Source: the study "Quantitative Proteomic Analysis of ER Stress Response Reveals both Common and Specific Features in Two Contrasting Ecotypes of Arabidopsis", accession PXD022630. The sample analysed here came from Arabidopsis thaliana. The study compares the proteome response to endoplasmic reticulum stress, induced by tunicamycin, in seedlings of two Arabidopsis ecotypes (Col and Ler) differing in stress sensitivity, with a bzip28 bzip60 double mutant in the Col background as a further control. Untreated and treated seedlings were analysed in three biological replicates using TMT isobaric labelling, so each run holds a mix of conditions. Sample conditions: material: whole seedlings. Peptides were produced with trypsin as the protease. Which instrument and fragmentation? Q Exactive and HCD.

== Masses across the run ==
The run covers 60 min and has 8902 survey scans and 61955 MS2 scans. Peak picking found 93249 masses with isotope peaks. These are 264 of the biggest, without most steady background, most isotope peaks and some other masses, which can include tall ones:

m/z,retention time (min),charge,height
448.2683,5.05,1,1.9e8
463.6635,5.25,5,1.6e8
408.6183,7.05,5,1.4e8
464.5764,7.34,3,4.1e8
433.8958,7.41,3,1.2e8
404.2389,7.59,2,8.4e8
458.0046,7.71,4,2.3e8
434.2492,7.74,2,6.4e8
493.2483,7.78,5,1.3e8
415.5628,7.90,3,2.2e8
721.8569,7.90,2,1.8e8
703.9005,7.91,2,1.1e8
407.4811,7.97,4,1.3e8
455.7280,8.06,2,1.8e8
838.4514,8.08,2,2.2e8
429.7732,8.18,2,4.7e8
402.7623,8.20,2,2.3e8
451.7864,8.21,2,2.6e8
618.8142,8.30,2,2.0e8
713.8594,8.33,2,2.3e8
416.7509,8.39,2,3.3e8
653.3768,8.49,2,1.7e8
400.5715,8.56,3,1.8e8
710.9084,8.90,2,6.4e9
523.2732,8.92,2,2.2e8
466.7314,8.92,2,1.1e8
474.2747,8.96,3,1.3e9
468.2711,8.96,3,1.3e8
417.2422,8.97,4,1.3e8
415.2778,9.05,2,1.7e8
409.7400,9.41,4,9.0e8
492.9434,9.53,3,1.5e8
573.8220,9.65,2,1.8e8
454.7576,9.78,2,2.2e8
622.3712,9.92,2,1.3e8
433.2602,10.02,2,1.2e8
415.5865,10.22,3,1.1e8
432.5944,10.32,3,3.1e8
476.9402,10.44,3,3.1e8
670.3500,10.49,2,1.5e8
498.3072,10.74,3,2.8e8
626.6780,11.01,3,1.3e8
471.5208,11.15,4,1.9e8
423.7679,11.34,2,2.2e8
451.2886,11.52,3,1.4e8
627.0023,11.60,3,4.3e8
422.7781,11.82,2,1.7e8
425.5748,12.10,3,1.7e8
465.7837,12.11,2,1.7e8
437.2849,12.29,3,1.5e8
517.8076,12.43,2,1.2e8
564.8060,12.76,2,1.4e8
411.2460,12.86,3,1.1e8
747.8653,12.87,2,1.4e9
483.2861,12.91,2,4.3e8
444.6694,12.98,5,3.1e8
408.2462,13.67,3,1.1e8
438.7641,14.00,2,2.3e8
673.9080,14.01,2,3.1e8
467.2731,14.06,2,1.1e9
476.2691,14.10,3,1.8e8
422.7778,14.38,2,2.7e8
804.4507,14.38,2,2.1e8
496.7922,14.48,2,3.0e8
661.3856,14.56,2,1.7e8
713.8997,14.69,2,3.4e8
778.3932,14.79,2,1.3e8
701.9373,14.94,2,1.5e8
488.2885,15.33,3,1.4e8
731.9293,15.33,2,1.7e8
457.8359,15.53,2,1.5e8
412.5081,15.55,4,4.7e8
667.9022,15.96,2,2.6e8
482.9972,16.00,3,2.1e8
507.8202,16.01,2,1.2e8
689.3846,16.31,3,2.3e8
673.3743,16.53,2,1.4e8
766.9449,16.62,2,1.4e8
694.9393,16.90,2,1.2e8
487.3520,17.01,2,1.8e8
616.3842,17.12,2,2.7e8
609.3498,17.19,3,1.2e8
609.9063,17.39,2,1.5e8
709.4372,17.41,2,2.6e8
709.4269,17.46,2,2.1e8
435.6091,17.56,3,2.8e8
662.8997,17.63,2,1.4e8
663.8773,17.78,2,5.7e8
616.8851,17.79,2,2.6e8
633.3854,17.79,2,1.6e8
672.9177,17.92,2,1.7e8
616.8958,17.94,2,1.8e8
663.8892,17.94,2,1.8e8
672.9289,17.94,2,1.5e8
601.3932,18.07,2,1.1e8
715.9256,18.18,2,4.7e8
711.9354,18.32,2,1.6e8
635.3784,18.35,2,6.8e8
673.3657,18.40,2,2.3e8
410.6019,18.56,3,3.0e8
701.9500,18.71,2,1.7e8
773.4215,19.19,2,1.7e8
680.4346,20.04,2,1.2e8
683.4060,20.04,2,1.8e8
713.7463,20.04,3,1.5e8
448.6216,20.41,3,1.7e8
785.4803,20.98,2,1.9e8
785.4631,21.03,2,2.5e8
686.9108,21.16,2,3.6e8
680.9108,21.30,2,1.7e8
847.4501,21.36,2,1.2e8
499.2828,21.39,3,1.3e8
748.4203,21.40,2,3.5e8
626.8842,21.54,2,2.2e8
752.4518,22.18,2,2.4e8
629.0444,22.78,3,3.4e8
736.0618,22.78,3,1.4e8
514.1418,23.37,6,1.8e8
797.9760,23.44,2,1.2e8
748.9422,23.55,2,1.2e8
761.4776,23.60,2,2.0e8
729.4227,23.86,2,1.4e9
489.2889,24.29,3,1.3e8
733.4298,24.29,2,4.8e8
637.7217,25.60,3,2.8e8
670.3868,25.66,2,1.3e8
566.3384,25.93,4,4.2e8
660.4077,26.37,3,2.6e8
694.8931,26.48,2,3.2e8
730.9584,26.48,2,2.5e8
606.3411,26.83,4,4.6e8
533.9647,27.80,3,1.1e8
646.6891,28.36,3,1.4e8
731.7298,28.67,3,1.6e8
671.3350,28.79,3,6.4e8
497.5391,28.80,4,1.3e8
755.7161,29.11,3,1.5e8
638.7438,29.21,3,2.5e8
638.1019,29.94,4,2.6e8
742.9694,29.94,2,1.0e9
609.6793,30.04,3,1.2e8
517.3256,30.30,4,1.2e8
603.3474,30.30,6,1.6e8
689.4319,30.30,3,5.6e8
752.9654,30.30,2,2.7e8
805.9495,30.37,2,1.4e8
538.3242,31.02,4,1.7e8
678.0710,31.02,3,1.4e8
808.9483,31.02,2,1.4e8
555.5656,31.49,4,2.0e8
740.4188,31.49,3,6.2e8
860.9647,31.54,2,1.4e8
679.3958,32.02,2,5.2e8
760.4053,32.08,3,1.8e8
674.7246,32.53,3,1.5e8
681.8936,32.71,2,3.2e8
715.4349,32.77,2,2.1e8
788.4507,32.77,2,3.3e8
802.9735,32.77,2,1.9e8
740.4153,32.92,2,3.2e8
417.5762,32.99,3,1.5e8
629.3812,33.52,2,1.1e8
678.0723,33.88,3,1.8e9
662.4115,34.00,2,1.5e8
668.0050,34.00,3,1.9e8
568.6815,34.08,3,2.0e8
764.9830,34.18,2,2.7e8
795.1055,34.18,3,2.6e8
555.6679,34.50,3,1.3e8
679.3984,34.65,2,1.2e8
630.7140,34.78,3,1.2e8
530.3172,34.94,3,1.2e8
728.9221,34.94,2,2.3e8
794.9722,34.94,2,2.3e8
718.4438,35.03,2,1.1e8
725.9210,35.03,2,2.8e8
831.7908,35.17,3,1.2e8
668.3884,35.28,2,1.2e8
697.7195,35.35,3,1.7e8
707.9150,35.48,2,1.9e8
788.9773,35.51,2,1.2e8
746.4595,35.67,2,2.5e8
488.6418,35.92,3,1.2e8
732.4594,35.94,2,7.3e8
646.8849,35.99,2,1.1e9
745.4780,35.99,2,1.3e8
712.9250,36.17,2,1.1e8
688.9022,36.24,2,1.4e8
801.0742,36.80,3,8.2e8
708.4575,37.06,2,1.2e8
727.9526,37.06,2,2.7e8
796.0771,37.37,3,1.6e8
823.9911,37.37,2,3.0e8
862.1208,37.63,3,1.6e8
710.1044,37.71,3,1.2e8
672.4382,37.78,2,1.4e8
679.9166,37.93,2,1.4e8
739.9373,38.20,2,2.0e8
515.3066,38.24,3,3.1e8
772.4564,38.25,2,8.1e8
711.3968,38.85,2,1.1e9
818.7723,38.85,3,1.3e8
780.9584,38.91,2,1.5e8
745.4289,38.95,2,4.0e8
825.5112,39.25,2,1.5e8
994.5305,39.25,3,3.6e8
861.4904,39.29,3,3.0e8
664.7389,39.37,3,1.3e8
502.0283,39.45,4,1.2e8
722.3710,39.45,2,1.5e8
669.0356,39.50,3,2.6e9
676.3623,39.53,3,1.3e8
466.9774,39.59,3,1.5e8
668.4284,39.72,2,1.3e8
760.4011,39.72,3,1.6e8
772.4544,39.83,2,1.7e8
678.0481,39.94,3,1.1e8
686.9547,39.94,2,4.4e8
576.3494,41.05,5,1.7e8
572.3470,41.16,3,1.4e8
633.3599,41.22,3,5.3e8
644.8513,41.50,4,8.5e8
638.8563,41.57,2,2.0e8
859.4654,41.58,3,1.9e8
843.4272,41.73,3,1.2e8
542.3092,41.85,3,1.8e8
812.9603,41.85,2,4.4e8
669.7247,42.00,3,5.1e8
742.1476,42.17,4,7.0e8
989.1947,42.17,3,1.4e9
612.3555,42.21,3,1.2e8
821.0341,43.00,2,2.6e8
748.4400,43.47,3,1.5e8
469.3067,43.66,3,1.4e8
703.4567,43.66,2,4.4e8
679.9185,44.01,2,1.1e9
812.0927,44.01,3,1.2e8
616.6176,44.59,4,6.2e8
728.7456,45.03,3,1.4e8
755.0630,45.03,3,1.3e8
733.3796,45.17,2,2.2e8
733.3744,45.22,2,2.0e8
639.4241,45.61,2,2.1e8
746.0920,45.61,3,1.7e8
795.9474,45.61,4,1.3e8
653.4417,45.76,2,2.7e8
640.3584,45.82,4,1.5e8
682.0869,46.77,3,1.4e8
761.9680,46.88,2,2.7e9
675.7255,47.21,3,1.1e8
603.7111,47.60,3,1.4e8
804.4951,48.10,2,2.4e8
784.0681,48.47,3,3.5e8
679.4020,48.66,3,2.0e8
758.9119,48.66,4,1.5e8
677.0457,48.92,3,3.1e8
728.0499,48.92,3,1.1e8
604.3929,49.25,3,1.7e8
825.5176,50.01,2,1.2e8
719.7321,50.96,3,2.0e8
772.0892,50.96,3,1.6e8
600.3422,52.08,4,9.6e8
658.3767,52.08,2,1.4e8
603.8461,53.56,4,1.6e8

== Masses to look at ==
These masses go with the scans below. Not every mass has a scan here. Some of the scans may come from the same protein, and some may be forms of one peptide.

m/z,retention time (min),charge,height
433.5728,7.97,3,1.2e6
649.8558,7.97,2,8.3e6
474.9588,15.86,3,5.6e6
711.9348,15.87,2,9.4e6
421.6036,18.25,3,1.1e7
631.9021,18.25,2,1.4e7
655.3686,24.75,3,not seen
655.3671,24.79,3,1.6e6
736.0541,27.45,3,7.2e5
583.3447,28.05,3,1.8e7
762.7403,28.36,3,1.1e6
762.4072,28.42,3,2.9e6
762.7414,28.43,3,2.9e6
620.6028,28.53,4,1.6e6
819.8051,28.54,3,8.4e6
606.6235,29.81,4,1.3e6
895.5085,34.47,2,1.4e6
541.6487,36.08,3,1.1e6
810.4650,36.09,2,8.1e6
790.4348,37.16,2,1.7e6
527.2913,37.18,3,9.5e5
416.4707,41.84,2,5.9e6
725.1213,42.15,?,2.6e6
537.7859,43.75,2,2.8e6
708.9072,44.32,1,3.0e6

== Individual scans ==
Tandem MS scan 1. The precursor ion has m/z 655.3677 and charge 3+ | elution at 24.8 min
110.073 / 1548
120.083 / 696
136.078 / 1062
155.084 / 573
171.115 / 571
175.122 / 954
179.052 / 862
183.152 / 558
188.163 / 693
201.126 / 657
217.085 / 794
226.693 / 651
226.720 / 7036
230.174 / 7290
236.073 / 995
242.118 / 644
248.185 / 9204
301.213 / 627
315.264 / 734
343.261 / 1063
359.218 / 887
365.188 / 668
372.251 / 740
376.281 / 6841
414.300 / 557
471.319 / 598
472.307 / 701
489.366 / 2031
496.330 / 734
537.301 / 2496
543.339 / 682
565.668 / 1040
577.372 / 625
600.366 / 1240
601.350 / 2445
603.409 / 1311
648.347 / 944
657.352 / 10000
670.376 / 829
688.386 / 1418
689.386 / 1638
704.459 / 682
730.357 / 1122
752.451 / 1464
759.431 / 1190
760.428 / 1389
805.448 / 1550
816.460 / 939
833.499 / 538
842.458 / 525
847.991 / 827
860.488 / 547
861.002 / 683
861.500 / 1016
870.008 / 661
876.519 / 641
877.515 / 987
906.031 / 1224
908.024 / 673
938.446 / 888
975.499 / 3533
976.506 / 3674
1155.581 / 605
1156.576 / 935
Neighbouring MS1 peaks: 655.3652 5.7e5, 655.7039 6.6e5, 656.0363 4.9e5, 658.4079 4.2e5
Assignments:
y1+ +K[TMT6plex]	376.281
y2+ +I	489.366
y3+ +N	603.409
y4+ +T	704.459
y6+ +GD	876.519
b1+ +[TMT6plex]-E	359.218
b2+ +I	472.307
b3+ +E	601.350
b4+ +S	688.386
b5+ +A	759.431
b6+ +T	860.488
b7+ +D	975.499
b4-H2O+	670.376
b6-H2O+	842.458
intact tag	230.174
b7+ isotope	976.506
Proposed peptide: [TMT6plex]-EIESATDLGDTNIK[TMT6plex]
Conf.: 0.99
Other contenders: none
From: Mitogen-activated protein kinase 5 (MPK5, Q39025)

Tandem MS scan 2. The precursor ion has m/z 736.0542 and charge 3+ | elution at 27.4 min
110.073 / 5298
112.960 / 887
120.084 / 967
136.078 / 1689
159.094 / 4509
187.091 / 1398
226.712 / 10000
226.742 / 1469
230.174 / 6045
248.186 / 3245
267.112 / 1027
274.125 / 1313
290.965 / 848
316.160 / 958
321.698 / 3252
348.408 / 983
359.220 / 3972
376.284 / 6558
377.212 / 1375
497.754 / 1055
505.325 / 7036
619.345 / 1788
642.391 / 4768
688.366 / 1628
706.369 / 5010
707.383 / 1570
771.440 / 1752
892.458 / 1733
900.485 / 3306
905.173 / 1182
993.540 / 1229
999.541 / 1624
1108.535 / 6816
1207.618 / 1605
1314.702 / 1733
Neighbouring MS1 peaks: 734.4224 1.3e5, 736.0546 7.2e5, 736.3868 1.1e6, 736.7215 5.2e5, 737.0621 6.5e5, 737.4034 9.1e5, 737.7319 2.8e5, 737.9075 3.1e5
Assignments:
y1+ +K[TMT6plex]	376.284
y2+ +E	505.325
y3+ +H	642.391
y3++	321.698
y4+ +E	771.440
y5+ +E	900.485
y6+ +V	999.541
y9+ +TDV	1314.702
b1+ +[TMT6plex]-E	359.220
b3+ +PY	619.345
b4+ +S	706.369
b5+ +W	892.458
b7+ +TD	1108.535
b8+ +V	1207.618
y4-H2O++	377.212
b4-H2O+	688.366
internal EH	267.112
internal SW	274.125
internal TDV	316.160
imm(H)	110.073
imm(Y)	136.078
imm(W)	159.094
intact tag	230.174
b4+ isotope	707.383
Proposed peptide: [TMT6plex]-EPYSWTDVVEEHEK[TMT6plex]
Conf.: 0.99
Other contenders: none
From: Prolyl endopeptidase (AXX17_At1g70590, A0A178WB94)

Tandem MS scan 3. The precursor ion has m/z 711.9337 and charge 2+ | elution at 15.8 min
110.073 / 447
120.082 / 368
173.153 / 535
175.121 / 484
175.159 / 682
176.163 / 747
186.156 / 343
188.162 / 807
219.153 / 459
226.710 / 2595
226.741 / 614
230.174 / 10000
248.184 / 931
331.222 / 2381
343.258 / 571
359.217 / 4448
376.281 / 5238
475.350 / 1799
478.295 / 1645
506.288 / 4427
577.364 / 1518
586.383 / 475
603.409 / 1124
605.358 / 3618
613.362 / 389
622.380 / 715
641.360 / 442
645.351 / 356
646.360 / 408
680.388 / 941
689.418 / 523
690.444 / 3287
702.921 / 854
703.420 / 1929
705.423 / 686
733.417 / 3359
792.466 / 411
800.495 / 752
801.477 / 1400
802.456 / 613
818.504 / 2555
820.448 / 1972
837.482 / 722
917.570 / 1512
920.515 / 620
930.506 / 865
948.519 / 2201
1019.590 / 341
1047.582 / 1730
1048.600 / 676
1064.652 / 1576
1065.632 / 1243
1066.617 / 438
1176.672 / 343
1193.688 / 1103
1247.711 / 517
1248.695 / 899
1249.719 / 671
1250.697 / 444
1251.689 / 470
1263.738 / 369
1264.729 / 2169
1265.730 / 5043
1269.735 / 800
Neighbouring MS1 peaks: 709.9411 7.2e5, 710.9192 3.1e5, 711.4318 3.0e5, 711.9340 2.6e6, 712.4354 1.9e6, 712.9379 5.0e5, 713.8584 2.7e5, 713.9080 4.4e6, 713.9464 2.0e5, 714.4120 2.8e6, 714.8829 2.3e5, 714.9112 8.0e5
Assignments:
y1+ +K[TMT6plex]	376.281
y2+ +V	475.350
y3+ +Q	603.409
y4+ +S	690.444
y5+ +Q	818.504
y6+ +V	917.570
y7+ +F	1064.652
b1+ +[TMT6plex]-E	359.217
b2+ +F	506.288
b3+ +V	605.358
b4+ +Q	733.417
b5+ +S	820.448
b6+ +Q	948.519
b7+ +V	1047.582
y3-NH3+	586.383
y5-H2O+	800.495
y5-NH3+	801.477
b6-H2O+	930.506
a1+	331.222
a2+	478.295
a3+	577.364
a4+	705.423
a5+	792.466
a6+	920.515
a7+	1019.590
prec-H2O++	702.921
prec-NH3++	703.420
imm(F)	120.082
intact tag	230.174
b7+ isotope	1048.600
Proposed peptide: [TMT6plex]-EFVQSQVK[TMT6plex]
Conf.: 0.99
Other contenders: none
From: Prolyl endopeptidase (AXX17_At1g70590, A0A178WB94)

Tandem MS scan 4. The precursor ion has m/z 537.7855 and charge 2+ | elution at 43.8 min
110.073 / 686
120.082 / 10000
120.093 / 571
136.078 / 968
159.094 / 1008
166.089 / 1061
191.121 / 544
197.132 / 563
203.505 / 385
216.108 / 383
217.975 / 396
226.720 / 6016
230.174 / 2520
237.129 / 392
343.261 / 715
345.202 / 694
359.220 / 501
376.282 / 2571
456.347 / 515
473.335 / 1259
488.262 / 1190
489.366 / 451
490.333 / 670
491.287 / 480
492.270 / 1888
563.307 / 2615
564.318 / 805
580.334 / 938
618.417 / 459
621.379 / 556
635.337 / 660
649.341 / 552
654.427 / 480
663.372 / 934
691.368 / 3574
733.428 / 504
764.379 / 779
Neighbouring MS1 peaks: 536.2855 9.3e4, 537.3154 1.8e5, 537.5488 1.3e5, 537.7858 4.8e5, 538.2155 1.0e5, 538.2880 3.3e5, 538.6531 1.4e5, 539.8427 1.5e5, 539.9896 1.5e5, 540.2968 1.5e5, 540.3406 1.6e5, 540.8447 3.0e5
Assignments:
y1+ +F	166.089
y2+ +A	237.129
b1+ +[TMT6plex]-D	345.202
b2+ +F	492.270
b3+ +A	563.307
b4+ +Q	691.368
a4+	663.372
imm(F)	120.082
intact tag	230.174
b3+ isotope	564.318
Proposed peptide: [TMT6plex]-DFAQFAF
Conf.: 0.99
Other contenders: none
From: Probable inactive beta-glucosidase 25 (BGLU25, O82772)

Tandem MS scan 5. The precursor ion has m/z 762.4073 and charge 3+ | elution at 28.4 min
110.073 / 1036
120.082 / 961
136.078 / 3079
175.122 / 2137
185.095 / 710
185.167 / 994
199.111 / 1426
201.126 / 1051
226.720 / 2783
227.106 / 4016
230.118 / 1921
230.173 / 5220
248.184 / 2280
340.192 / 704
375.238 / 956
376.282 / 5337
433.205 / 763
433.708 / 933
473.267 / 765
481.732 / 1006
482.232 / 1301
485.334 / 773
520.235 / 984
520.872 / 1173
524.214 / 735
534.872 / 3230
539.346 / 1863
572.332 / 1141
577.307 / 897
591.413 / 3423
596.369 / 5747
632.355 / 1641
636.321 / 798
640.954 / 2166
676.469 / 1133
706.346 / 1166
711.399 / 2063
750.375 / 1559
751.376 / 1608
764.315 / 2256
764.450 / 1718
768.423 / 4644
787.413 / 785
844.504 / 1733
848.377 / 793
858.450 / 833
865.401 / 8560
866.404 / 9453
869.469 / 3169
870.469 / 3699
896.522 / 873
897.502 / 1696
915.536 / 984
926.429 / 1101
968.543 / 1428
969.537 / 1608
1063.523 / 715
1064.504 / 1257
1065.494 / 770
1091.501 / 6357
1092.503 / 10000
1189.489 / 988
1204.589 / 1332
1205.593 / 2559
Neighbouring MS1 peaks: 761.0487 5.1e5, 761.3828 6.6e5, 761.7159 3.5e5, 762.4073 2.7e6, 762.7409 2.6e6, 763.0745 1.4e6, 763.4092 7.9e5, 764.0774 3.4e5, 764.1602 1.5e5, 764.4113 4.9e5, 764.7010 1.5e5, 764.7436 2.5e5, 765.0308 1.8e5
Assignments:
y1+ +K[TMT6plex]	376.282
y2+ +Y	539.346
y3+ +G	596.369
y4+ +N[Deamidated]	711.399
y5+ +G	768.423
y6+ +T	869.469
y7+ +V	968.543
b2+ +[TMT6plex]-EN	473.267
b3+ +Y	636.321
b4+ +N	750.375
b5+ +D	865.401
b7+ +PE	1091.501
b8+ +I	1204.589
b5-NH3+	848.377
internal PEI	340.192
imm(Y)	136.078
intact tag	230.173
b5+ isotope	866.404
y7+ isotope	969.537
Proposed peptide: [TMT6plex]-ENYNDPEIIVTGN[Deamidated]GYK[TMT6plex]
Conf.: 0.99
Other contenders: none
From: Probable inactive beta-glucosidase 25 (BGLU25, O82772)

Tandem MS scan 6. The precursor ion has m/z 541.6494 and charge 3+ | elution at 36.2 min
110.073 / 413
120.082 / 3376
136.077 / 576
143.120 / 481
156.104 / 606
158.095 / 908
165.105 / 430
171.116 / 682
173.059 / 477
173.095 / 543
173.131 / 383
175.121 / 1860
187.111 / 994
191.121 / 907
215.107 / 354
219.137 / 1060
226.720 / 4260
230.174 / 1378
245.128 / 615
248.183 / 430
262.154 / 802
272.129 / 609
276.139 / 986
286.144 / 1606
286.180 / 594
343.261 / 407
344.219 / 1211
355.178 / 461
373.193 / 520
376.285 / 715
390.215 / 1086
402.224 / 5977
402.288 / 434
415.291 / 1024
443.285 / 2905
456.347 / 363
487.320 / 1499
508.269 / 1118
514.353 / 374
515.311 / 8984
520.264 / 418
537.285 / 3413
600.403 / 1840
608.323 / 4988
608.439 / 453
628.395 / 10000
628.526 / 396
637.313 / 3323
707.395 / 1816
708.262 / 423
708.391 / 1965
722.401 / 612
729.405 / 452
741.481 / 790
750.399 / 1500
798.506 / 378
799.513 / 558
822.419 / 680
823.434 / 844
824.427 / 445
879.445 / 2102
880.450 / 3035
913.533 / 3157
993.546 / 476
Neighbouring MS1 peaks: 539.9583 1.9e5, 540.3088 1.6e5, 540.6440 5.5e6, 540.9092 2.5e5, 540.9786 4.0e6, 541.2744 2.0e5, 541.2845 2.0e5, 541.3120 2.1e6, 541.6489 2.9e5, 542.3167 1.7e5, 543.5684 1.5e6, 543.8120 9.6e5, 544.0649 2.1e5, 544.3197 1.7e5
Assignments:
y1+ +R	175.121
y2+ +S	262.154
y3+ +Q	390.215
y4+ +F	537.285
y5+ +A	608.323
y6+ +V	707.395
y7+ +D	822.419
y8+ +G	879.445
b2+ +[TMT6plex]-GD	402.224
b3+ +L	515.311
b4+ +L	628.395
b5+ +L	741.481
b6+ +G	798.506
b7+ +D	913.533
y1-NH3+	158.095
y2-NH3+	245.128
y4-NH3+	520.264
a3+	487.320
a4+	600.403
internal LG-CO	143.120
internal LG	171.116
internal GD	173.059
internal DV-CO	187.111
internal DV	215.107
internal GDV	272.129
internal FQ	276.139
internal LGD	286.144
imm(F)	120.082
intact tag	230.174
y6+ isotope	708.391
b6+ isotope	799.513
y7+ isotope	823.434
y7+ 2nd isotope	824.427
y8+ isotope	880.450
Proposed peptide: [TMT6plex]-GDLLLGDVAFQSR selected as M+3
Conf.: 0.99
Other contenders: none
From: Mitochondrial outer membrane protein porin 1 (VDAC1, Q9SRH5)

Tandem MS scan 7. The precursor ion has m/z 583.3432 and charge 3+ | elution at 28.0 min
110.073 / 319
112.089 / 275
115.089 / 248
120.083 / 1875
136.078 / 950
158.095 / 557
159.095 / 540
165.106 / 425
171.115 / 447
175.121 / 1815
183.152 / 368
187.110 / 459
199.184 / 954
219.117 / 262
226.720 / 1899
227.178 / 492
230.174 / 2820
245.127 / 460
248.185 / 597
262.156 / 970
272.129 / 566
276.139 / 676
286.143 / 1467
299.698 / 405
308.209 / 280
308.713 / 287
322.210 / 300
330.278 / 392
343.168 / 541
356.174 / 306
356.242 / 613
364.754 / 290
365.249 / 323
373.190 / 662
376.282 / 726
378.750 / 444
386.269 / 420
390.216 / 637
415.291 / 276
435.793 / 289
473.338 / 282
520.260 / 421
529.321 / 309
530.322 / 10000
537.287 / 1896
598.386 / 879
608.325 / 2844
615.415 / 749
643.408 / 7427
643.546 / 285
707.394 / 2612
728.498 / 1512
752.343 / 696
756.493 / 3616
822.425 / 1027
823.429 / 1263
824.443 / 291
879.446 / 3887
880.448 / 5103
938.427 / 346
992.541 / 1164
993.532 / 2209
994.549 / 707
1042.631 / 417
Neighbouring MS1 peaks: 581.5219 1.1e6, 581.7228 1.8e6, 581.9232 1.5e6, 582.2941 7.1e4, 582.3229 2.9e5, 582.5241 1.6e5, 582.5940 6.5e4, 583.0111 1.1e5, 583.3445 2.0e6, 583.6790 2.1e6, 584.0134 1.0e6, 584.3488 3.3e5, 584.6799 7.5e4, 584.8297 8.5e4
Assignments:
y1+ +R	175.121
y2+ +S	262.156
y3+ +Q	390.216
y4+ +F	537.287
y5+ +A	608.325
y6+ +V	707.394
y7+ +D	822.425
y8+ +G	879.446
y9+ +L	992.541
b2+ +K[TMT6plex]G	415.291
b3+ +D	530.322
b4+ +L	643.408
b4++	322.210
b5+ +L	756.493
b5++	378.750
y1-NH3+	158.095
y2-NH3+	245.127
y3-NH3+	373.190
y4-NH3+	520.260
a1+	330.278
a4+	615.415
a5+	728.498
internal LG	171.115
internal LL-CO	199.184
internal AF	219.117
internal LL	227.178
internal GDV	272.129
internal FQ	276.139
internal GDL	286.143
internal GDVA	343.168
imm(R-NH3)	112.089
imm(F)	120.083
intact tag	230.174
Proposed peptide: K[TMT6plex]GDLLLGDVAFQSR
Conf.: 0.95
Other contenders: [TMT6plex]-KGDLLLGDVAFQSR (0.05)
These differ only in where the modification sits.
From: Mitochondrial outer membrane protein porin 1 (VDAC1, Q9SRH5)

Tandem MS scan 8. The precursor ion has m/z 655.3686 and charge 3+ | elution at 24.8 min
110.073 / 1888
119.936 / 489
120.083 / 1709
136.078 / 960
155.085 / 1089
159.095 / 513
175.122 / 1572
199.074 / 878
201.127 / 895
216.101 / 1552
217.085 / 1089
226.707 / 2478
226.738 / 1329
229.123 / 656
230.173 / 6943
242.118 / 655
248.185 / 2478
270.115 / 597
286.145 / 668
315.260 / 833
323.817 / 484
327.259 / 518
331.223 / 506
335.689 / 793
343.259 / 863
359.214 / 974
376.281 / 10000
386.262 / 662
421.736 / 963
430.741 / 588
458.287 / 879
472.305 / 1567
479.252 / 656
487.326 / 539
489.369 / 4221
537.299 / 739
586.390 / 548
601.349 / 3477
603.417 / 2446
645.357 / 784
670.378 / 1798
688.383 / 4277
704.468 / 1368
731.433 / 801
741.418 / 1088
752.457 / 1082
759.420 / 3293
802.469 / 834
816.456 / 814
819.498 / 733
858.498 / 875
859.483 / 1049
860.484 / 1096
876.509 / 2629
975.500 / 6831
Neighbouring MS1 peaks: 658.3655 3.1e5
Same precursor as scan 1 and at about the same time. Recurring here: that scan's b5+, b6+, b7+, y1+, y2+, y3+, y4+ and y6+.
Assignments:
y1+ +K[TMT6plex]	376.281
y2+ +I	489.369
y3+ +N	603.417
y4+ +T	704.468
y5+ +D	819.498
y6+ +G	876.509
b1+ +[TMT6plex]-E	359.214
b2+ +I	472.305
b3+ +E	601.349
b4+ +S	688.383
b5+ +A	759.420
b6+ +T	860.484
b7+ +D	975.500
y3-NH3+	586.390
y5-NH3+	802.469
y6-H2O+	858.498
y6-NH3+	859.483
b4-H2O+	670.378
b5-H2O+	741.418
a1+	331.223
a5+	731.433
internal ES-H2O	199.074
internal DL-CO	201.127
internal TN	216.101
internal ES	217.085
internal DL	229.123
internal DLG	286.145
intact tag	230.173
Proposed peptide: [TMT6plex]-EIESATDLGDTNIK[TMT6plex]
Conf.: 0.99
Other contenders: none
From: Mitogen-activated protein kinase 5 (MPK5, Q39025)

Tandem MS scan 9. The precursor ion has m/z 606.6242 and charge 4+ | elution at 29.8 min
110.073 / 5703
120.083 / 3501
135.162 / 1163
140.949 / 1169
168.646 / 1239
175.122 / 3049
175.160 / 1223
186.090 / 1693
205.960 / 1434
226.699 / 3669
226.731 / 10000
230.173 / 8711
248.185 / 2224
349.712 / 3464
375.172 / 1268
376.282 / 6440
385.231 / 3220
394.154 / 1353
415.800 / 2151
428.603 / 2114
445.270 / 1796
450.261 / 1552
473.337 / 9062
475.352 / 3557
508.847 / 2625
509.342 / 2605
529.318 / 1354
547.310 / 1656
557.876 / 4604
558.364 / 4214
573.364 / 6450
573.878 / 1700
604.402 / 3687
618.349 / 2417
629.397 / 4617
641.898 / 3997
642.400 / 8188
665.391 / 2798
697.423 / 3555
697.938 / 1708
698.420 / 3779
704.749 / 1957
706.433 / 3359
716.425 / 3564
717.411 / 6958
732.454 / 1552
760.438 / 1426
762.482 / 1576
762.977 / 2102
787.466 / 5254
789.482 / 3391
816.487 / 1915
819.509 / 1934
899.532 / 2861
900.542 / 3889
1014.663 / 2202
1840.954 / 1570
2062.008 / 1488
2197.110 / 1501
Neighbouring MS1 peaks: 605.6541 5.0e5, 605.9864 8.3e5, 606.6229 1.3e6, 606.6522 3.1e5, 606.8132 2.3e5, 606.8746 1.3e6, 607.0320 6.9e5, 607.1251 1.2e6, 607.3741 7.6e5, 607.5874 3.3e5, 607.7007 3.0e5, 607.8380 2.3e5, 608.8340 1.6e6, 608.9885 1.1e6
Assignments:
y1+ +K[TMT6plex]	376.282
y2+ +P	473.337
y3++ +K[TMT6plex]	415.800
y4++ +W	508.847
y5++ +E	573.364
y6++ +H	641.898
y8++ +IQ	762.482
b3+ +[TMT6plex]-SAG	445.270
b4+ +I	558.364
b5+ +A	629.397
b6+ +S	716.425
b7+ +A	787.466
b8+ +L	900.542
y7-NH3++	697.423
b6-H2O+	698.420
imm(H)	110.073
intact tag	230.173
y4++ isotope	509.342
y8++ isotope	762.977
Proposed peptide: [TMT6plex]-SAGIASALIQHEWK[TMT6plex]PK[TMT6plex]
Conf.: 0.99
Other contenders: none
From: Mitochondrial outer membrane protein porin 1 (VDAC1, Q9SRH5)

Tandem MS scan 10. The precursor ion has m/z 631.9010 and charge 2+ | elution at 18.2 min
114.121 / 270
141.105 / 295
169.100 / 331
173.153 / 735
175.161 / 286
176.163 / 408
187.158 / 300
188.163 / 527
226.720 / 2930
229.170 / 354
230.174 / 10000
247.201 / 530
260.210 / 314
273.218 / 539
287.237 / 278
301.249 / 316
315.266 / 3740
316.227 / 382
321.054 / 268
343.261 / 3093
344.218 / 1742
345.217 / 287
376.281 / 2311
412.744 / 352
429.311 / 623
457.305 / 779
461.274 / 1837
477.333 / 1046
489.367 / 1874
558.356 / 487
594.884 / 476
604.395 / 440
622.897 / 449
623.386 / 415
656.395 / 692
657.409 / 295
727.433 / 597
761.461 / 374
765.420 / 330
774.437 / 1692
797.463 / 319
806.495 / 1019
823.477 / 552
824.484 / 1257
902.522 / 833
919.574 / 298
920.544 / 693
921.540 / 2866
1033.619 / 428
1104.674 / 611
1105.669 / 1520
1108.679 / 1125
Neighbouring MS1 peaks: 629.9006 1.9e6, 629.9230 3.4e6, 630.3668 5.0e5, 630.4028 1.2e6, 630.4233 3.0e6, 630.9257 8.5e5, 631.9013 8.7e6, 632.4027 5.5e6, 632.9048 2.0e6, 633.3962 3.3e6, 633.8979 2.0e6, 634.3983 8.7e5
Assignments:
y1+ +K[TMT6plex]	376.281
y2+ +L	489.367
y3+ +D	604.395
y5+ +TT	806.495
y6+ +I	919.574
b1+ +[TMT6plex]-N	344.218
b2+ +I	457.305
b3+ +T	558.356
b5+ +TD	774.437
a1+	316.227
a2+	429.311
prec-H2O++	622.897
prec-NH3++	623.386
intact tag	230.174
b1+ isotope	345.217
Proposed peptide: [TMT6plex]-NITTDLK[TMT6plex]
Conf.: 0.90
Other contenders: none
From: Mitochondrial outer membrane protein porin 1 (VDAC1, Q9SRH5)

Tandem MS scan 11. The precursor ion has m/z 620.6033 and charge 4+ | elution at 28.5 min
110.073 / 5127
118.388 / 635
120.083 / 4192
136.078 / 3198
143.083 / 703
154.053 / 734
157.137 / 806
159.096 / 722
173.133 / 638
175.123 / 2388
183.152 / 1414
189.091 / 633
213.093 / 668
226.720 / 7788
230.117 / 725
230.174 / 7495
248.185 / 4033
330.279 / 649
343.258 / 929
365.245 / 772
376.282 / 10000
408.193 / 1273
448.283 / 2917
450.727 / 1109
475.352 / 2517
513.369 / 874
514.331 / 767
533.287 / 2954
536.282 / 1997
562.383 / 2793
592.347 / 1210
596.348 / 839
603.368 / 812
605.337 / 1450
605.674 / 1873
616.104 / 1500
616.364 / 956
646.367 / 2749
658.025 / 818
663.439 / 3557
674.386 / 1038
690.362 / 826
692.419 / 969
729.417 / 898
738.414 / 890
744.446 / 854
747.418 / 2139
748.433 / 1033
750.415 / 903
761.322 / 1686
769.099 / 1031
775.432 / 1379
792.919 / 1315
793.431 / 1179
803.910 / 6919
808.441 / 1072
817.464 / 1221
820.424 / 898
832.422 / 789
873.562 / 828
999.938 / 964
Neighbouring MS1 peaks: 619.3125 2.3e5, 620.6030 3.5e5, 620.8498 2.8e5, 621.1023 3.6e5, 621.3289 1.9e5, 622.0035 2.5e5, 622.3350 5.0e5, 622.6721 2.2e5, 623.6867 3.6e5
Assignments:
y1+ +K[TMT6plex]	376.282
y2+ +V	475.352
y3+ +S	562.383
y4+ +T	663.439
y6+ +PL	873.562
y10++	674.386
y11++ +Q	738.414
y13++ +GT	817.464
b3+ +[TMT6plex]-DST	533.287
b4+ +I	646.367
b5+ +T	747.418
b13++	803.910
y13-H2O++	808.441
b5-H2O+	729.417
prec-H2O++++	616.104
imm(H)	110.073
intact tag	230.174
prec-H2O++++ isotope	616.364
b5+ isotope	748.433
Proposed peptide: [TMT6plex]-DSTITVGTQHSLDPLTSVK[TMT6plex] and a sodium ion in place of a proton (+21.982 Da), position not fixed by the fragments
Conf.: 0.90
Other contenders: none
From: Mitochondrial outer membrane protein porin 1 (VDAC1, Q9SRH5)

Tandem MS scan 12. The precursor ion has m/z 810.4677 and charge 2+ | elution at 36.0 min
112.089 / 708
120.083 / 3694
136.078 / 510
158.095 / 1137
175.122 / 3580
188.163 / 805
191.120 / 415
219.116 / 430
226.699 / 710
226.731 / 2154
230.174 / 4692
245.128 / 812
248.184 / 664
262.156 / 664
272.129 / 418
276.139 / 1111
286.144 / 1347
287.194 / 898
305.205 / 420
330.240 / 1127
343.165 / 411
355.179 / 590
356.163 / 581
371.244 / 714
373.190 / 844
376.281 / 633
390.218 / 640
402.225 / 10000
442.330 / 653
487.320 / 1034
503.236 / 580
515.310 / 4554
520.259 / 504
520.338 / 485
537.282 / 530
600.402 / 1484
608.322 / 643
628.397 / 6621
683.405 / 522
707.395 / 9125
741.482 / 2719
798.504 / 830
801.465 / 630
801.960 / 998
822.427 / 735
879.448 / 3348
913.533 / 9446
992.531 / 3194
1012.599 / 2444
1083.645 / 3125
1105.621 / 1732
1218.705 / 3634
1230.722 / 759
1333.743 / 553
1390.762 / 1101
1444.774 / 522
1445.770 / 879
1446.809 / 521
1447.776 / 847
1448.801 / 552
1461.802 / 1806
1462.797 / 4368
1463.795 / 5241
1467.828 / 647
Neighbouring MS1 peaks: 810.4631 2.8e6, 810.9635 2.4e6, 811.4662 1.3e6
Against scan 7, this peptide measures about 128.09 Da lighter. Shared peaks include scan 7's y2+, y3+, y4+, y5+, y6+, y7+, y8+ and y9+. Moved by the same mass: scan 7's b3+ to 402.225 (b2+ here), b4+ to 515.310 (b3+ here), b5+ to 628.397 (b4+ here).
Assignments:
y1+ +R	175.122
y2+ +S	262.156
y3+ +Q	390.218
y4+ +F	537.282
y5+ +A	608.322
y6+ +V	707.395
y7+ +D	822.427
y8+ +G	879.448
y9+ +L	992.531
y10+ +L	1105.621
y11+ +L	1218.705
y12+ +D	1333.743
b1+ +[TMT6plex]-G	287.194
b2+ +D	402.225
b3+ +L	515.310
b4+ +L	628.397
b5+ +L	741.482
b6+ +G	798.504
b7+ +D	913.533
b8+ +V	1012.599
b9+ +A	1083.645
b10+ +F	1230.722
y1-NH3+	158.095
y2-NH3+	245.128
y3-NH3+	373.190
y4-NH3+	520.259
a3+	487.320
a4+	600.402
prec-H2O++	801.465
prec-NH3++	801.960
internal AF-CO	191.120
internal AF	219.116
internal GDV	272.129
internal FQ	276.139
internal LGD	286.144
internal GDVA	343.165
imm(R-NH3)	112.089
imm(F)	120.083
intact tag	230.174
Proposed peptide: [TMT6plex]-GDLLLGDVAFQSR
Conf.: 0.99
Other contenders: none
From: Mitochondrial outer membrane protein porin 1 (VDAC1, Q9SRH5)

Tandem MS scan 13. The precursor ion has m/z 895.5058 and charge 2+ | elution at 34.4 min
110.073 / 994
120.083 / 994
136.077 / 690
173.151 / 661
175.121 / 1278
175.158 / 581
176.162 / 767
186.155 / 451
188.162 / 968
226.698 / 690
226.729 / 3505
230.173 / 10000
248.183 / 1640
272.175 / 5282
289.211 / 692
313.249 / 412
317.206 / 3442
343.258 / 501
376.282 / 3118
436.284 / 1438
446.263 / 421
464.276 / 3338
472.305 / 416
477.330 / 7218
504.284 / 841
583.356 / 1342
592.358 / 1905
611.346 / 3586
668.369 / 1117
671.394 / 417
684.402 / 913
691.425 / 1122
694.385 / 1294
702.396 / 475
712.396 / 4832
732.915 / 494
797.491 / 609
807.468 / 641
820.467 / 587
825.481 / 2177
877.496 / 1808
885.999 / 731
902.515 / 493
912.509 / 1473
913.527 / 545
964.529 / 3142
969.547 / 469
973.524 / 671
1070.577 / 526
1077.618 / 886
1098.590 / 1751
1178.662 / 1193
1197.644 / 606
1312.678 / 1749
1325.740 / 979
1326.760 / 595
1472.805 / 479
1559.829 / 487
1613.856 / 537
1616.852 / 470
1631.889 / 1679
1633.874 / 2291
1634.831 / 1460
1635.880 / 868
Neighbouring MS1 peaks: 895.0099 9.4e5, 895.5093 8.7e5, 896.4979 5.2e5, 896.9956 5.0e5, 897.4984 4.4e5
Assignments:
y1+ +K[TMT6plex]	376.282
y2+ +T	477.330
y3+ +D	592.358
y4+ +V	691.425
y5+ +E	820.467
y6+ +G	877.496
y7+ +S	964.529
y8+ +I	1077.618
y9+ +T	1178.662
y10+ +F	1325.740
y11+ +F	1472.805
b1+ +[TMT6plex]-S	317.206
b2+ +F	464.276
b3+ +F	611.346
b4+ +T	712.396
b5+ +I	825.481
b6+ +S	912.509
b7+ +G	969.547
b8+ +E	1098.590
b9+ +V	1197.644
b10+ +D	1312.678
b2-H2O+	446.263
b4-H2O+	694.385
b5-H2O+	807.468
a1+	289.211
a2+	436.284
a3+	583.356
a4+	684.402
a5+	797.491
a8+	1070.577
prec-H2O++	885.999
imm(F)	120.083
intact tag	230.173
b6+ isotope	913.527
y10+ isotope	1326.760
Proposed peptide: [TMT6plex]-SFFTISGEVDTK[TMT6plex] selected as M+1
Conf.: 0.99
Other contenders: none
From: Mitochondrial outer membrane protein porin 1 (VDAC1, Q9SRH5)

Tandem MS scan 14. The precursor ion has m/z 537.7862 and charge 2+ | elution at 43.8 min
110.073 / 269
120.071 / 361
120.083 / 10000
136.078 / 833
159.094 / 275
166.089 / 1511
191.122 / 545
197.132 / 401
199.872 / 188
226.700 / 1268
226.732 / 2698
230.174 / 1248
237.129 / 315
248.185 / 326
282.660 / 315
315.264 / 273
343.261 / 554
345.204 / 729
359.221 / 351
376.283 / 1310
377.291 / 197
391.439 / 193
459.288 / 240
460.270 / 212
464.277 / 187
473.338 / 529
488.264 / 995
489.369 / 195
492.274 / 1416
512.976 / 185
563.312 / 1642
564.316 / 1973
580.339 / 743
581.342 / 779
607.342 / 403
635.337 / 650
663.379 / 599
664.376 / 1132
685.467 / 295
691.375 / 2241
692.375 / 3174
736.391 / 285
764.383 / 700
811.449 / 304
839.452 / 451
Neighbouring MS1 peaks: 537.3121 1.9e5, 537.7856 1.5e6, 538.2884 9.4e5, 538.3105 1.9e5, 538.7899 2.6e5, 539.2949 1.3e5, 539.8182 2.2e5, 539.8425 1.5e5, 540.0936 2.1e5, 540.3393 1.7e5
Same precursor as scan 4 and at about the same time. Shared peaks include that scan's b1+, b2+, b3+, b4+, y1+ and y2+.
Assignments:
y1+ +F	166.089
y2+ +A	237.129
b1+ +[TMT6plex]-D	345.204
b2+ +F	492.274
b3+ +A	563.312
b4+ +Q	691.375
a2+	464.277
a4+	663.379
imm(F)	120.083
intact tag	230.174
Proposed peptide: [TMT6plex]-DFAQFAF
Conf.: 0.99
Other contenders: none
From: Probable inactive beta-glucosidase 25 (BGLU25, O82772)

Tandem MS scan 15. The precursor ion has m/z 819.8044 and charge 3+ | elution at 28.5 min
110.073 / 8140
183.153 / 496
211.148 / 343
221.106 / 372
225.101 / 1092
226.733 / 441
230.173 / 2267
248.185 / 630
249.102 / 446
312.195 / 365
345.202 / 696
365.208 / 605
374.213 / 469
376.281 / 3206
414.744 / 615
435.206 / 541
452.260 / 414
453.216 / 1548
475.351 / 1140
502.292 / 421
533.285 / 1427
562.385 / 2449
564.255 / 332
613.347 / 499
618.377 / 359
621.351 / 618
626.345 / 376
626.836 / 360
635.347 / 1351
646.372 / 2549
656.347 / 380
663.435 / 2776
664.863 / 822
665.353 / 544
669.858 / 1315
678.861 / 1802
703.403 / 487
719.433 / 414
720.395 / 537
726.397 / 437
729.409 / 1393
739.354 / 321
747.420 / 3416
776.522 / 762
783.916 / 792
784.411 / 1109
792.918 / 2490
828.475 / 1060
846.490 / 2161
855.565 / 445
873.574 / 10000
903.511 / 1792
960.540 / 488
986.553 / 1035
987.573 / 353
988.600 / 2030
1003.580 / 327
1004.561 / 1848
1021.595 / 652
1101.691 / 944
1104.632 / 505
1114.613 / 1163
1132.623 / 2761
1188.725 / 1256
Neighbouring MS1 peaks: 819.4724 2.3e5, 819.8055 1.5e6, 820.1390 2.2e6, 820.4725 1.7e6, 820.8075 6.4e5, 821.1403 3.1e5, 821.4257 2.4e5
Against scan 11, this peptide measures about 21.99 Da lighter. Shared peaks include that scan's b3+, b4+, b5+, y1+, y2+, y3+, y4+ and y6+. Moved by the same mass, divided by the ion's charge: scan 11's b13++ to 792.918.
Assignments:
y1+ +K[TMT6plex]	376.281
y2+ +V	475.351
y3+ +S	562.385
y4+ +T	663.435
y5+ +L	776.522
y6+ +P	873.574
y7+ +D	988.600
y8+ +L	1101.691
y9+ +S	1188.725
b1+ +[TMT6plex]-D	345.202
b3+ +ST	533.285
b4+ +I	646.372
b5+ +T	747.420
b6+ +V	846.490
b7+ +G	903.511
b8+ +T	1004.561
b9+ +Q	1132.623
b10++ +H	635.347
b11++ +S	678.861
b13++ +LD	792.918
y6-H2O+	855.565
b5-H2O+	729.409
b6-H2O+	828.475
b8-H2O+	986.553
b9-H2O+	1114.613
b10-H2O++	626.345
b10-NH3++	626.836
b11-H2O++	669.858
b12-H2O++	726.397
b13-H2O++	783.916
b13-NH3++	784.411
a4+	618.377
a5+	719.433
a9+	1104.632
internal PL-CO	183.153
internal PL	211.148
internal HS	225.101
internal PLT	312.195
internal HSLD	453.216
imm(H)	110.073
intact tag	230.173
b8-H2O+ isotope	987.573
Proposed peptide: [TMT6plex]-DSTITVGTQHSLDPLTSVK[TMT6plex]
Conf.: 0.99
Other contenders: none
From: Mitochondrial outer membrane protein porin 1 (VDAC1, Q9SRH5)

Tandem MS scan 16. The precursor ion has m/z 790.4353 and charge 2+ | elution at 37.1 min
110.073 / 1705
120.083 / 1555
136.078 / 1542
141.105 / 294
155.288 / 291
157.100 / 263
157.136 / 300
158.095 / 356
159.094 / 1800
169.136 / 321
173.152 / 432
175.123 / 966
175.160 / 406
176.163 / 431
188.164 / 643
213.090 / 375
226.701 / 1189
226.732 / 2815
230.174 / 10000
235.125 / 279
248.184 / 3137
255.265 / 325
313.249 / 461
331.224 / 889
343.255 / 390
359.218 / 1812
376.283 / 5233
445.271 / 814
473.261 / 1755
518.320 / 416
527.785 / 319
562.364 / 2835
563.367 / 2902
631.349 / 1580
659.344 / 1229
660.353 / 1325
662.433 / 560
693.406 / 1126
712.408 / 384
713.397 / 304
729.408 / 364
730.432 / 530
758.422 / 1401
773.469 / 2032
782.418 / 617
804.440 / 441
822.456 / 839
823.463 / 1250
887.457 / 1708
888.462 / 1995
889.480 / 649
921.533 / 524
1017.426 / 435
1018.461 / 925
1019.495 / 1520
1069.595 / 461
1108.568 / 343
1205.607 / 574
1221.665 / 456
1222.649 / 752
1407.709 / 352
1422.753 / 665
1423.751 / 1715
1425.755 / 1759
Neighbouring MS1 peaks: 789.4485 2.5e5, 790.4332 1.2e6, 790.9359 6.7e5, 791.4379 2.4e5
Assignments:
y1+ +K[TMT6plex]	376.283
y2+ +W	562.364
y3+ +M	693.406
y4+ +E	822.456
y5+ +V	921.533
y7+ +NW	1221.665
b1+ +[TMT6plex]-E	359.218
b2+ +N	473.261
b3+ +W	659.344
b4+ +V	758.422
b5+ +E	887.457
y4-H2O+	804.440
a1+	331.224
a2+	445.271
a3+	631.349
imm(W)	159.094
intact tag	230.174
Proposed peptide: [TMT6plex]-ENWVEMWK[TMT6plex]
Conf.: 0.99
Other contenders: none
From: Uncharacterized protein PAM68-like (At5g52780, Q9LTD9)

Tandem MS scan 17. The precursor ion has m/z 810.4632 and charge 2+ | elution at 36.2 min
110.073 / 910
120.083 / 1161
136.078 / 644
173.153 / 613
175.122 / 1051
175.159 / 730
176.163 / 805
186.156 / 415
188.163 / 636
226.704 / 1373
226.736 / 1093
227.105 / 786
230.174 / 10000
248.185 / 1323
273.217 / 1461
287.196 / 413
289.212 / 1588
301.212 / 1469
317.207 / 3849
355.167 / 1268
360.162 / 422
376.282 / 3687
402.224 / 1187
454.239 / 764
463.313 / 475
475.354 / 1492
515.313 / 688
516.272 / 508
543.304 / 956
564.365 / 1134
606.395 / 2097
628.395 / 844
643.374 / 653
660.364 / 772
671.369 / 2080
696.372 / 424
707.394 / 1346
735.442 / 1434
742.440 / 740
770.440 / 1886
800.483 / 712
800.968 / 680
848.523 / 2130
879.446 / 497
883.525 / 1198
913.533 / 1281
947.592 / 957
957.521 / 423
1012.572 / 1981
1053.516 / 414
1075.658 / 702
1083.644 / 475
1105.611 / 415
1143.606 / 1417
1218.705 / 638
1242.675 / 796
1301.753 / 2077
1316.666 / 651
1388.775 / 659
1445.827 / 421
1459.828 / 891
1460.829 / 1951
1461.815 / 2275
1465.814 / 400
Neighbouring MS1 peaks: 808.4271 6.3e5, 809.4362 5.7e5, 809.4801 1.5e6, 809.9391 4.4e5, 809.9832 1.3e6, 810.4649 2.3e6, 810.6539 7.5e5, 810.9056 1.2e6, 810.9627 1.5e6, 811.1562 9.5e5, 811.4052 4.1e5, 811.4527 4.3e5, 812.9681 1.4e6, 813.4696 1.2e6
The same precursor as scan 12 and at about the same time. The peaks in common include that scan's b4+, b7+, b9+, y1+, y6+, y8+, y10+ and y11+.
Assignments:
y1+ +R	175.122
y6+	707.394
y8+ +GD	879.446
y10+ +LL	1105.611
y11+ +L	1218.705
b1+ +[TMT6plex]-G	287.196
b2+ +D	402.224
b3+ +L	515.313
b4+ +L	628.395
b7+ +LGD	913.533
b9+ +VA	1083.644
imm(F)	120.083
intact tag	230.174
Proposed peptide: [TMT6plex]-GDLLLGDVAFQSR
Conf.: 0.99
Other contenders: none
From: Mitochondrial outer membrane protein porin 1 (VDAC1, Q9SRH5)

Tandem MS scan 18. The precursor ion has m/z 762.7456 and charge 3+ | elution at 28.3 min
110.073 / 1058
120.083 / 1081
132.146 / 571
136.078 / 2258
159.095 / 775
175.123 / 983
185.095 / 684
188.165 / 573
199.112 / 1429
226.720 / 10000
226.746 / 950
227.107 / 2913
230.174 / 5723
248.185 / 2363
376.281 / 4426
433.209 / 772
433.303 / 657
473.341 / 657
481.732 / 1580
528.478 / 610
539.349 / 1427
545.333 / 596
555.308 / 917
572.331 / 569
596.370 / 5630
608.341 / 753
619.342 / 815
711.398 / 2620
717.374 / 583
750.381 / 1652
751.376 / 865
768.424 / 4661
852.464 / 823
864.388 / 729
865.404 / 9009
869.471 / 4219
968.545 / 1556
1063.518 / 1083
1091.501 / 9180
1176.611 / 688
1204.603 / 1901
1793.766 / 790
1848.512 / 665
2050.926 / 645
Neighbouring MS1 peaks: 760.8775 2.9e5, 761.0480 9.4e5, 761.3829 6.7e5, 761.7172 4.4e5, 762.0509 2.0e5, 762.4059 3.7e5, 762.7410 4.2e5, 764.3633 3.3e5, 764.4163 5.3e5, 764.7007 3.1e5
Assignments:
y1+ +K[TMT6plex]	376.281
y2+ +Y	539.349
y3+ +G	596.370
y4+ +N[Deamidated]	711.398
y5+ +G	768.424
y6+ +T	869.471
y7+ +V	968.545
b4+	750.381
b5+ +D	865.404
b7+ +PE	1091.501
b8+ +I	1204.603
a3+	608.341
a7+	1063.518
internal PE-CO	199.112
internal PE	227.107
imm(Y)	136.078
intact tag	230.174
b4+ isotope	751.376
Proposed peptide: [TMT6plex]-ENYNDPEIIVTGN[Deamidated]GYK[TMT6plex] selected as M+1
Conf.: 0.90
Other contenders: none
From: Probable inactive beta-glucosidase 25 (BGLU25, O82772)

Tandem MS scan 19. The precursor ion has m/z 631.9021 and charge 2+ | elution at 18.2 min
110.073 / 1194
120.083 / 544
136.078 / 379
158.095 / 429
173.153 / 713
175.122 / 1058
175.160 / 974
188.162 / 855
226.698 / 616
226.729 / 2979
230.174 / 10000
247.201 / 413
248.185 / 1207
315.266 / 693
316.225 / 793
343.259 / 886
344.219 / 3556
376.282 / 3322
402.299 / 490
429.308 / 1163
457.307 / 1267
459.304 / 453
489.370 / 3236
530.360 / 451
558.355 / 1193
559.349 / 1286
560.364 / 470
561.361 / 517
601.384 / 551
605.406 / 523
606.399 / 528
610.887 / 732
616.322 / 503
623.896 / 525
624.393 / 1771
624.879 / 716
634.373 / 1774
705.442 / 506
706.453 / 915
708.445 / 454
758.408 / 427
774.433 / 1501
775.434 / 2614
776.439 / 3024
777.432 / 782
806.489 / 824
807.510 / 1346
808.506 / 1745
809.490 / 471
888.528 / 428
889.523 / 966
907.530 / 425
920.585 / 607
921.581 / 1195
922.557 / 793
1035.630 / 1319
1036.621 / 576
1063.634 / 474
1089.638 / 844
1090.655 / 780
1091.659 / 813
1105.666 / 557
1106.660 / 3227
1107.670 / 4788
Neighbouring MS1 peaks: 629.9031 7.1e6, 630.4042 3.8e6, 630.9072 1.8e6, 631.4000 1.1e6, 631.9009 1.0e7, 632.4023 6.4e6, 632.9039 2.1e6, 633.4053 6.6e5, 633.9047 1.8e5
The same precursor as scan 10 and at about the same time. Shared peaks include scan 10's b1+, b2+, b3+, b5+, y1+, y2+ and y5+.
Assignments:
y1+ +K[TMT6plex]	376.282
y2+ +L	489.370
y4+ +TD	705.442
y5+ +T	806.489
b1+ +[TMT6plex]-N	344.219
b2+ +I	457.307
b3+ +T	558.355
b5+ +TD	774.433
a1+	316.225
a2+	429.308
a3+	530.360
intact tag	230.174
Proposed peptide: [TMT6plex]-NITTDLK[TMT6plex]
Conf.: 0.85
Other contenders: something unlisted (0.15)
From: Mitochondrial outer membrane protein porin 1 (VDAC1, Q9SRH5)

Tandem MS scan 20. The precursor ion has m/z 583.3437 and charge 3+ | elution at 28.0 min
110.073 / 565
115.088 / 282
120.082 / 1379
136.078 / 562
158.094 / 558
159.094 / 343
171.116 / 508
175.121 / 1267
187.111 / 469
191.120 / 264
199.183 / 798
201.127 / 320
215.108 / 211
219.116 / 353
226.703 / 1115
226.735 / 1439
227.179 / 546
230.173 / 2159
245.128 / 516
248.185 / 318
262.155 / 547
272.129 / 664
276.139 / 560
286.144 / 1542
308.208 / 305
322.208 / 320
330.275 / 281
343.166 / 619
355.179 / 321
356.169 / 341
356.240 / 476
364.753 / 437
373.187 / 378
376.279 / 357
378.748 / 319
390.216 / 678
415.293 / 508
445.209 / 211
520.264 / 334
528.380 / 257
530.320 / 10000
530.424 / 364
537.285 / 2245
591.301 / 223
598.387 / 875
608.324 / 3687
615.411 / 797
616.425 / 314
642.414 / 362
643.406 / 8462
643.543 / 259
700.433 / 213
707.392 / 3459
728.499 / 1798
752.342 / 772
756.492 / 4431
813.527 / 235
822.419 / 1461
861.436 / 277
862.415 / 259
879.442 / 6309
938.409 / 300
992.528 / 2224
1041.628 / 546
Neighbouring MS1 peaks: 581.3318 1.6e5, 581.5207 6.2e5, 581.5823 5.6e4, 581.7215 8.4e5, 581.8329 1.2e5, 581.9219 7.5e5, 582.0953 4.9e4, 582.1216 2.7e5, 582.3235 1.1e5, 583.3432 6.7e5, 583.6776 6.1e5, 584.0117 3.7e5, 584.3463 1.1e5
The same precursor as scan 7 and at about the same time. Recurring here: that scan's y2+, y3+, y4+, y5+, y6+, y7+, y8+ and y9+.
Assignments:
y1+ +R	175.121
y2+ +S	262.155
y3+ +Q	390.216
y4+ +F	537.285
y5+ +A	608.324
y6+ +V	707.392
y7+ +D	822.419
y8+ +G	879.442
y9+ +L	992.528
b2+ +K[TMT6plex]G	415.293
b3+ +D	530.320
b4+ +L	643.406
b4++	322.208
b5+ +L	756.492
b5++	378.748
b8+ +LGD	1041.628
y1-NH3+	158.094
y2-NH3+	245.128
y3-NH3+	373.187
y4-NH3+	520.264
y5-NH3+	591.301
y8-H2O+	861.436
y8-NH3+	862.415
a1+	330.275
a4+	615.411
a5+	728.499
internal LG	171.116
internal DV-CO	187.111
internal AF-CO	191.120
internal LL-CO	199.183
internal DV	215.108
internal AF	219.116
internal LL	227.179
internal GDV	272.129
internal FQ	276.139
internal GDL	286.144
internal GDVA	343.166
imm(F)	120.082
intact tag	230.173
a4+ isotope	616.425
Proposed peptide: K[TMT6plex]GDLLLGDVAFQSR
Conf.: 0.90
Other contenders: [TMT6plex]-KGDLLLGDVAFQSR (0.10)
These differ only in where the modification sits.
From: Mitochondrial outer membrane protein porin 1 (VDAC1, Q9SRH5)

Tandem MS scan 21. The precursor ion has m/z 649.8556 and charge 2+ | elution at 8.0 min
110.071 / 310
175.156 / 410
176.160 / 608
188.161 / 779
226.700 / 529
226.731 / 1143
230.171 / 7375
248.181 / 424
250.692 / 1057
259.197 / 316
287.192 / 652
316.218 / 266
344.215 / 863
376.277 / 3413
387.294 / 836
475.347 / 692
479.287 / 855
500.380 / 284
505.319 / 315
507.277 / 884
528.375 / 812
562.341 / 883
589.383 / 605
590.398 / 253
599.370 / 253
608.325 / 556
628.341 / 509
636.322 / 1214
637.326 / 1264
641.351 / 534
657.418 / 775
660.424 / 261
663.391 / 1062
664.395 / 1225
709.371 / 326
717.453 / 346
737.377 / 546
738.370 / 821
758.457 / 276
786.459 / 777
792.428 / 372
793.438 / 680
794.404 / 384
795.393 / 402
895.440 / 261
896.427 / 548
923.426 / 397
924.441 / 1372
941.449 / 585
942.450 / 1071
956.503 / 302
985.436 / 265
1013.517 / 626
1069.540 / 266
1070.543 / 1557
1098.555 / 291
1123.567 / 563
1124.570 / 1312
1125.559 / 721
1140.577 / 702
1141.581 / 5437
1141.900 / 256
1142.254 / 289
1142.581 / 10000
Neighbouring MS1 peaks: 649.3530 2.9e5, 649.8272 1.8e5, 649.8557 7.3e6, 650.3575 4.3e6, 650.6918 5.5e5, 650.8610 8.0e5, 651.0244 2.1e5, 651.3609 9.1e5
Assignments:
y1+ +K[TMT6plex]	376.277
y2+ +E	505.319
y3+ +G	562.341
y4+ +T	663.391
y5+ +E	792.428
b1+ +[TMT6plex]-G	287.192
b2+ +G	344.215
b3+ +Y	507.277
b4+ +E	636.322
b5+ +T	737.377
b7+ +GE	923.426
a1+	259.197
a2+	316.218
a3+	479.287
a4+	608.325
a5+	709.371
a7+	895.440
prec-NH3++	641.351
intact tag	230.171
Proposed peptide: [TMT6plex]-GGYETGEK[TMT6plex]
Conf.: 0.90
Other contenders: none
From: Probable inactive beta-glucosidase 25 (BGLU25, O82772)

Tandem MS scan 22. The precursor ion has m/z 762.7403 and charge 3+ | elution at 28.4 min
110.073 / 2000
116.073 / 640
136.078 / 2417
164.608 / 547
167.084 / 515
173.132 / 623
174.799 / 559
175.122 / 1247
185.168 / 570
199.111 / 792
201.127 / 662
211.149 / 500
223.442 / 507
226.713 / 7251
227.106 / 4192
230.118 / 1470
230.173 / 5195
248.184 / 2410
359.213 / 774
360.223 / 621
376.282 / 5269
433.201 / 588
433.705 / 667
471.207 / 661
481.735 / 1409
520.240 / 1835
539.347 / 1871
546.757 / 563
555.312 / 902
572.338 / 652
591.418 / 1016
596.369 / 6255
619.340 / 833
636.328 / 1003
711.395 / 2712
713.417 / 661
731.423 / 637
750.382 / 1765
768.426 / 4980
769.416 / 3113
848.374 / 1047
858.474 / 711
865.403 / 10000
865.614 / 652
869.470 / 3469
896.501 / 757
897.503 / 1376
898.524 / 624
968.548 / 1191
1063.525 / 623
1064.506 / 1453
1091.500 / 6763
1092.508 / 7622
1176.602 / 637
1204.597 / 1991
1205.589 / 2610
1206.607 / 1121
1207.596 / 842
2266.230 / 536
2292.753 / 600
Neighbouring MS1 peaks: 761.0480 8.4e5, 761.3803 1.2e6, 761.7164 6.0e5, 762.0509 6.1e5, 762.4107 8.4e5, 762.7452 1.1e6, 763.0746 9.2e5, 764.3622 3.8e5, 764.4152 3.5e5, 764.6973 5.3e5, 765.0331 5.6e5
Assignments:
y1+ +K[TMT6plex]	376.282
y2+ +Y	539.347
y3+ +G	596.369
y4+ +N[Deamidated]	711.395
y5+ +G	768.426
y6+ +T	869.470
y7+ +V	968.548
b1+ +[TMT6plex]-E	359.213
b3+ +NY	636.328
b4+ +N	750.382
b5+ +D	865.403
b7+ +PE	1091.500
b8+ +I	1204.597
b5-NH3+	848.374
a8+	1176.602
internal VT-CO	173.132
internal PE-CO	199.111
internal VT	201.127
internal PE	227.106
imm(Y)	136.078
intact tag	230.173
b7+ isotope	1092.508
b8+ isotope	1205.589
b8+ 2nd isotope	1206.607
b8+ 3rd isotope	1207.596
Proposed peptide: [TMT6plex]-ENYNDPEIIVTGN[Deamidated]GYK[TMT6plex] selected as M+1
Conf.: 0.90
Other contenders: none
From: Probable inactive beta-glucosidase 25 (BGLU25, O82772)

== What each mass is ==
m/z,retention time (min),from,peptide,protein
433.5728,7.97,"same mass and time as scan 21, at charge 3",[TMT6plex]-GGYETGEK[TMT6plex],BGLU25
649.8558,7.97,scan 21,[TMT6plex]-GGYETGEK[TMT6plex],BGLU25
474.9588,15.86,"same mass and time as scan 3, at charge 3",[TMT6plex]-EFVQSQVK[TMT6plex],Prolyl endopeptidase (A0A178WB94)
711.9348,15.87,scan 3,[TMT6plex]-EFVQSQVK[TMT6plex],Prolyl endopeptidase (A0A178WB94)
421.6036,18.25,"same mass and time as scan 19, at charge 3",[TMT6plex]-NITTDLK[TMT6plex],VDAC1
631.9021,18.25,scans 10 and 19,[TMT6plex]-NITTDLK[TMT6plex],VDAC1
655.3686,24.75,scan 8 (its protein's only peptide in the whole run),[TMT6plex]-EIESATDLGDTNIK[TMT6plex],MPK5 (rests on one peptide)
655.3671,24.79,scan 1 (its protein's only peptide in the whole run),[TMT6plex]-EIESATDLGDTNIK[TMT6plex],MPK5 (rests on one peptide)
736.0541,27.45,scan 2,[TMT6plex]-EPYSWTDVVEEHEK[TMT6plex],Prolyl endopeptidase (A0A178WB94)
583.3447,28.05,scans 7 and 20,K[TMT6plex]GDLLLGDVAFQSR (site uncertain),VDAC1
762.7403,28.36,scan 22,[TMT6plex]-ENYNDPEIIVTGN[Deamidated]GYK[TMT6plex] selected as M+1,BGLU25
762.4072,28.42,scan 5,[TMT6plex]-ENYNDPEIIVTGN[Deamidated]GYK[TMT6plex],BGLU25
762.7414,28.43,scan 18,[TMT6plex]-ENYNDPEIIVTGN[Deamidated]GYK[TMT6plex] selected as M+1,BGLU25
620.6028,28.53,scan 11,[TMT6plex]-DSTITVGTQHSLDPLTSVK[TMT6plex] with a sodium ion in place of a proton (+21.982 Da); the site is not settled,VDAC1
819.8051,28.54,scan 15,[TMT6plex]-DSTITVGTQHSLDPLTSVK[TMT6plex],VDAC1
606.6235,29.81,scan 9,[TMT6plex]-SAGIASALIQHEWK[TMT6plex]PK[TMT6plex],VDAC1
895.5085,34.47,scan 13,[TMT6plex]-SFFTISGEVDTK[TMT6plex] selected as M+1,VDAC1
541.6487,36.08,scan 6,[TMT6plex]-GDLLLGDVAFQSR selected as M+3,VDAC1
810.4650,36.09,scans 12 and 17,[TMT6plex]-GDLLLGDVAFQSR,VDAC1
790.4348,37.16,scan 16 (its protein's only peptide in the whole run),[TMT6plex]-ENWVEMWK[TMT6plex],At5g52780 (rests on one peptide)
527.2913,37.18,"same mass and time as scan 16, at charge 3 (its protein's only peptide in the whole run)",[TMT6plex]-ENWVEMWK[TMT6plex],At5g52780 (rests on one peptide)
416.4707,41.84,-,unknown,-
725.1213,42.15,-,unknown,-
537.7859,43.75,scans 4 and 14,[TMT6plex]-DFAQFAF,BGLU25
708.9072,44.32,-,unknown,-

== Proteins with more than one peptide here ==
- Scans 2 and 3: 2 peptides of Prolyl endopeptidase (AXX17_At1g70590, A0A178WB94). These scans cover residues 112-119 and 400-413 of its 795 residues.
- Scans 4, 5, 14, 18, 21 and 22: 3 peptides of Probable inactive beta-glucosidase 25 (BGLU25, O82772). These scans cover residues 182-188, 210-217 and 409-424 of its 531 residues.
- Scans 6, 7, 9, 10, 11, 12, 13, 15, 17, 19 and 20: 6 peptides of Mitochondrial outer membrane protein porin 1 (VDAC1, Q9SRH5). These scans cover residues 48-61, 64-70, 210-228 and 233-260 of its 276 residues.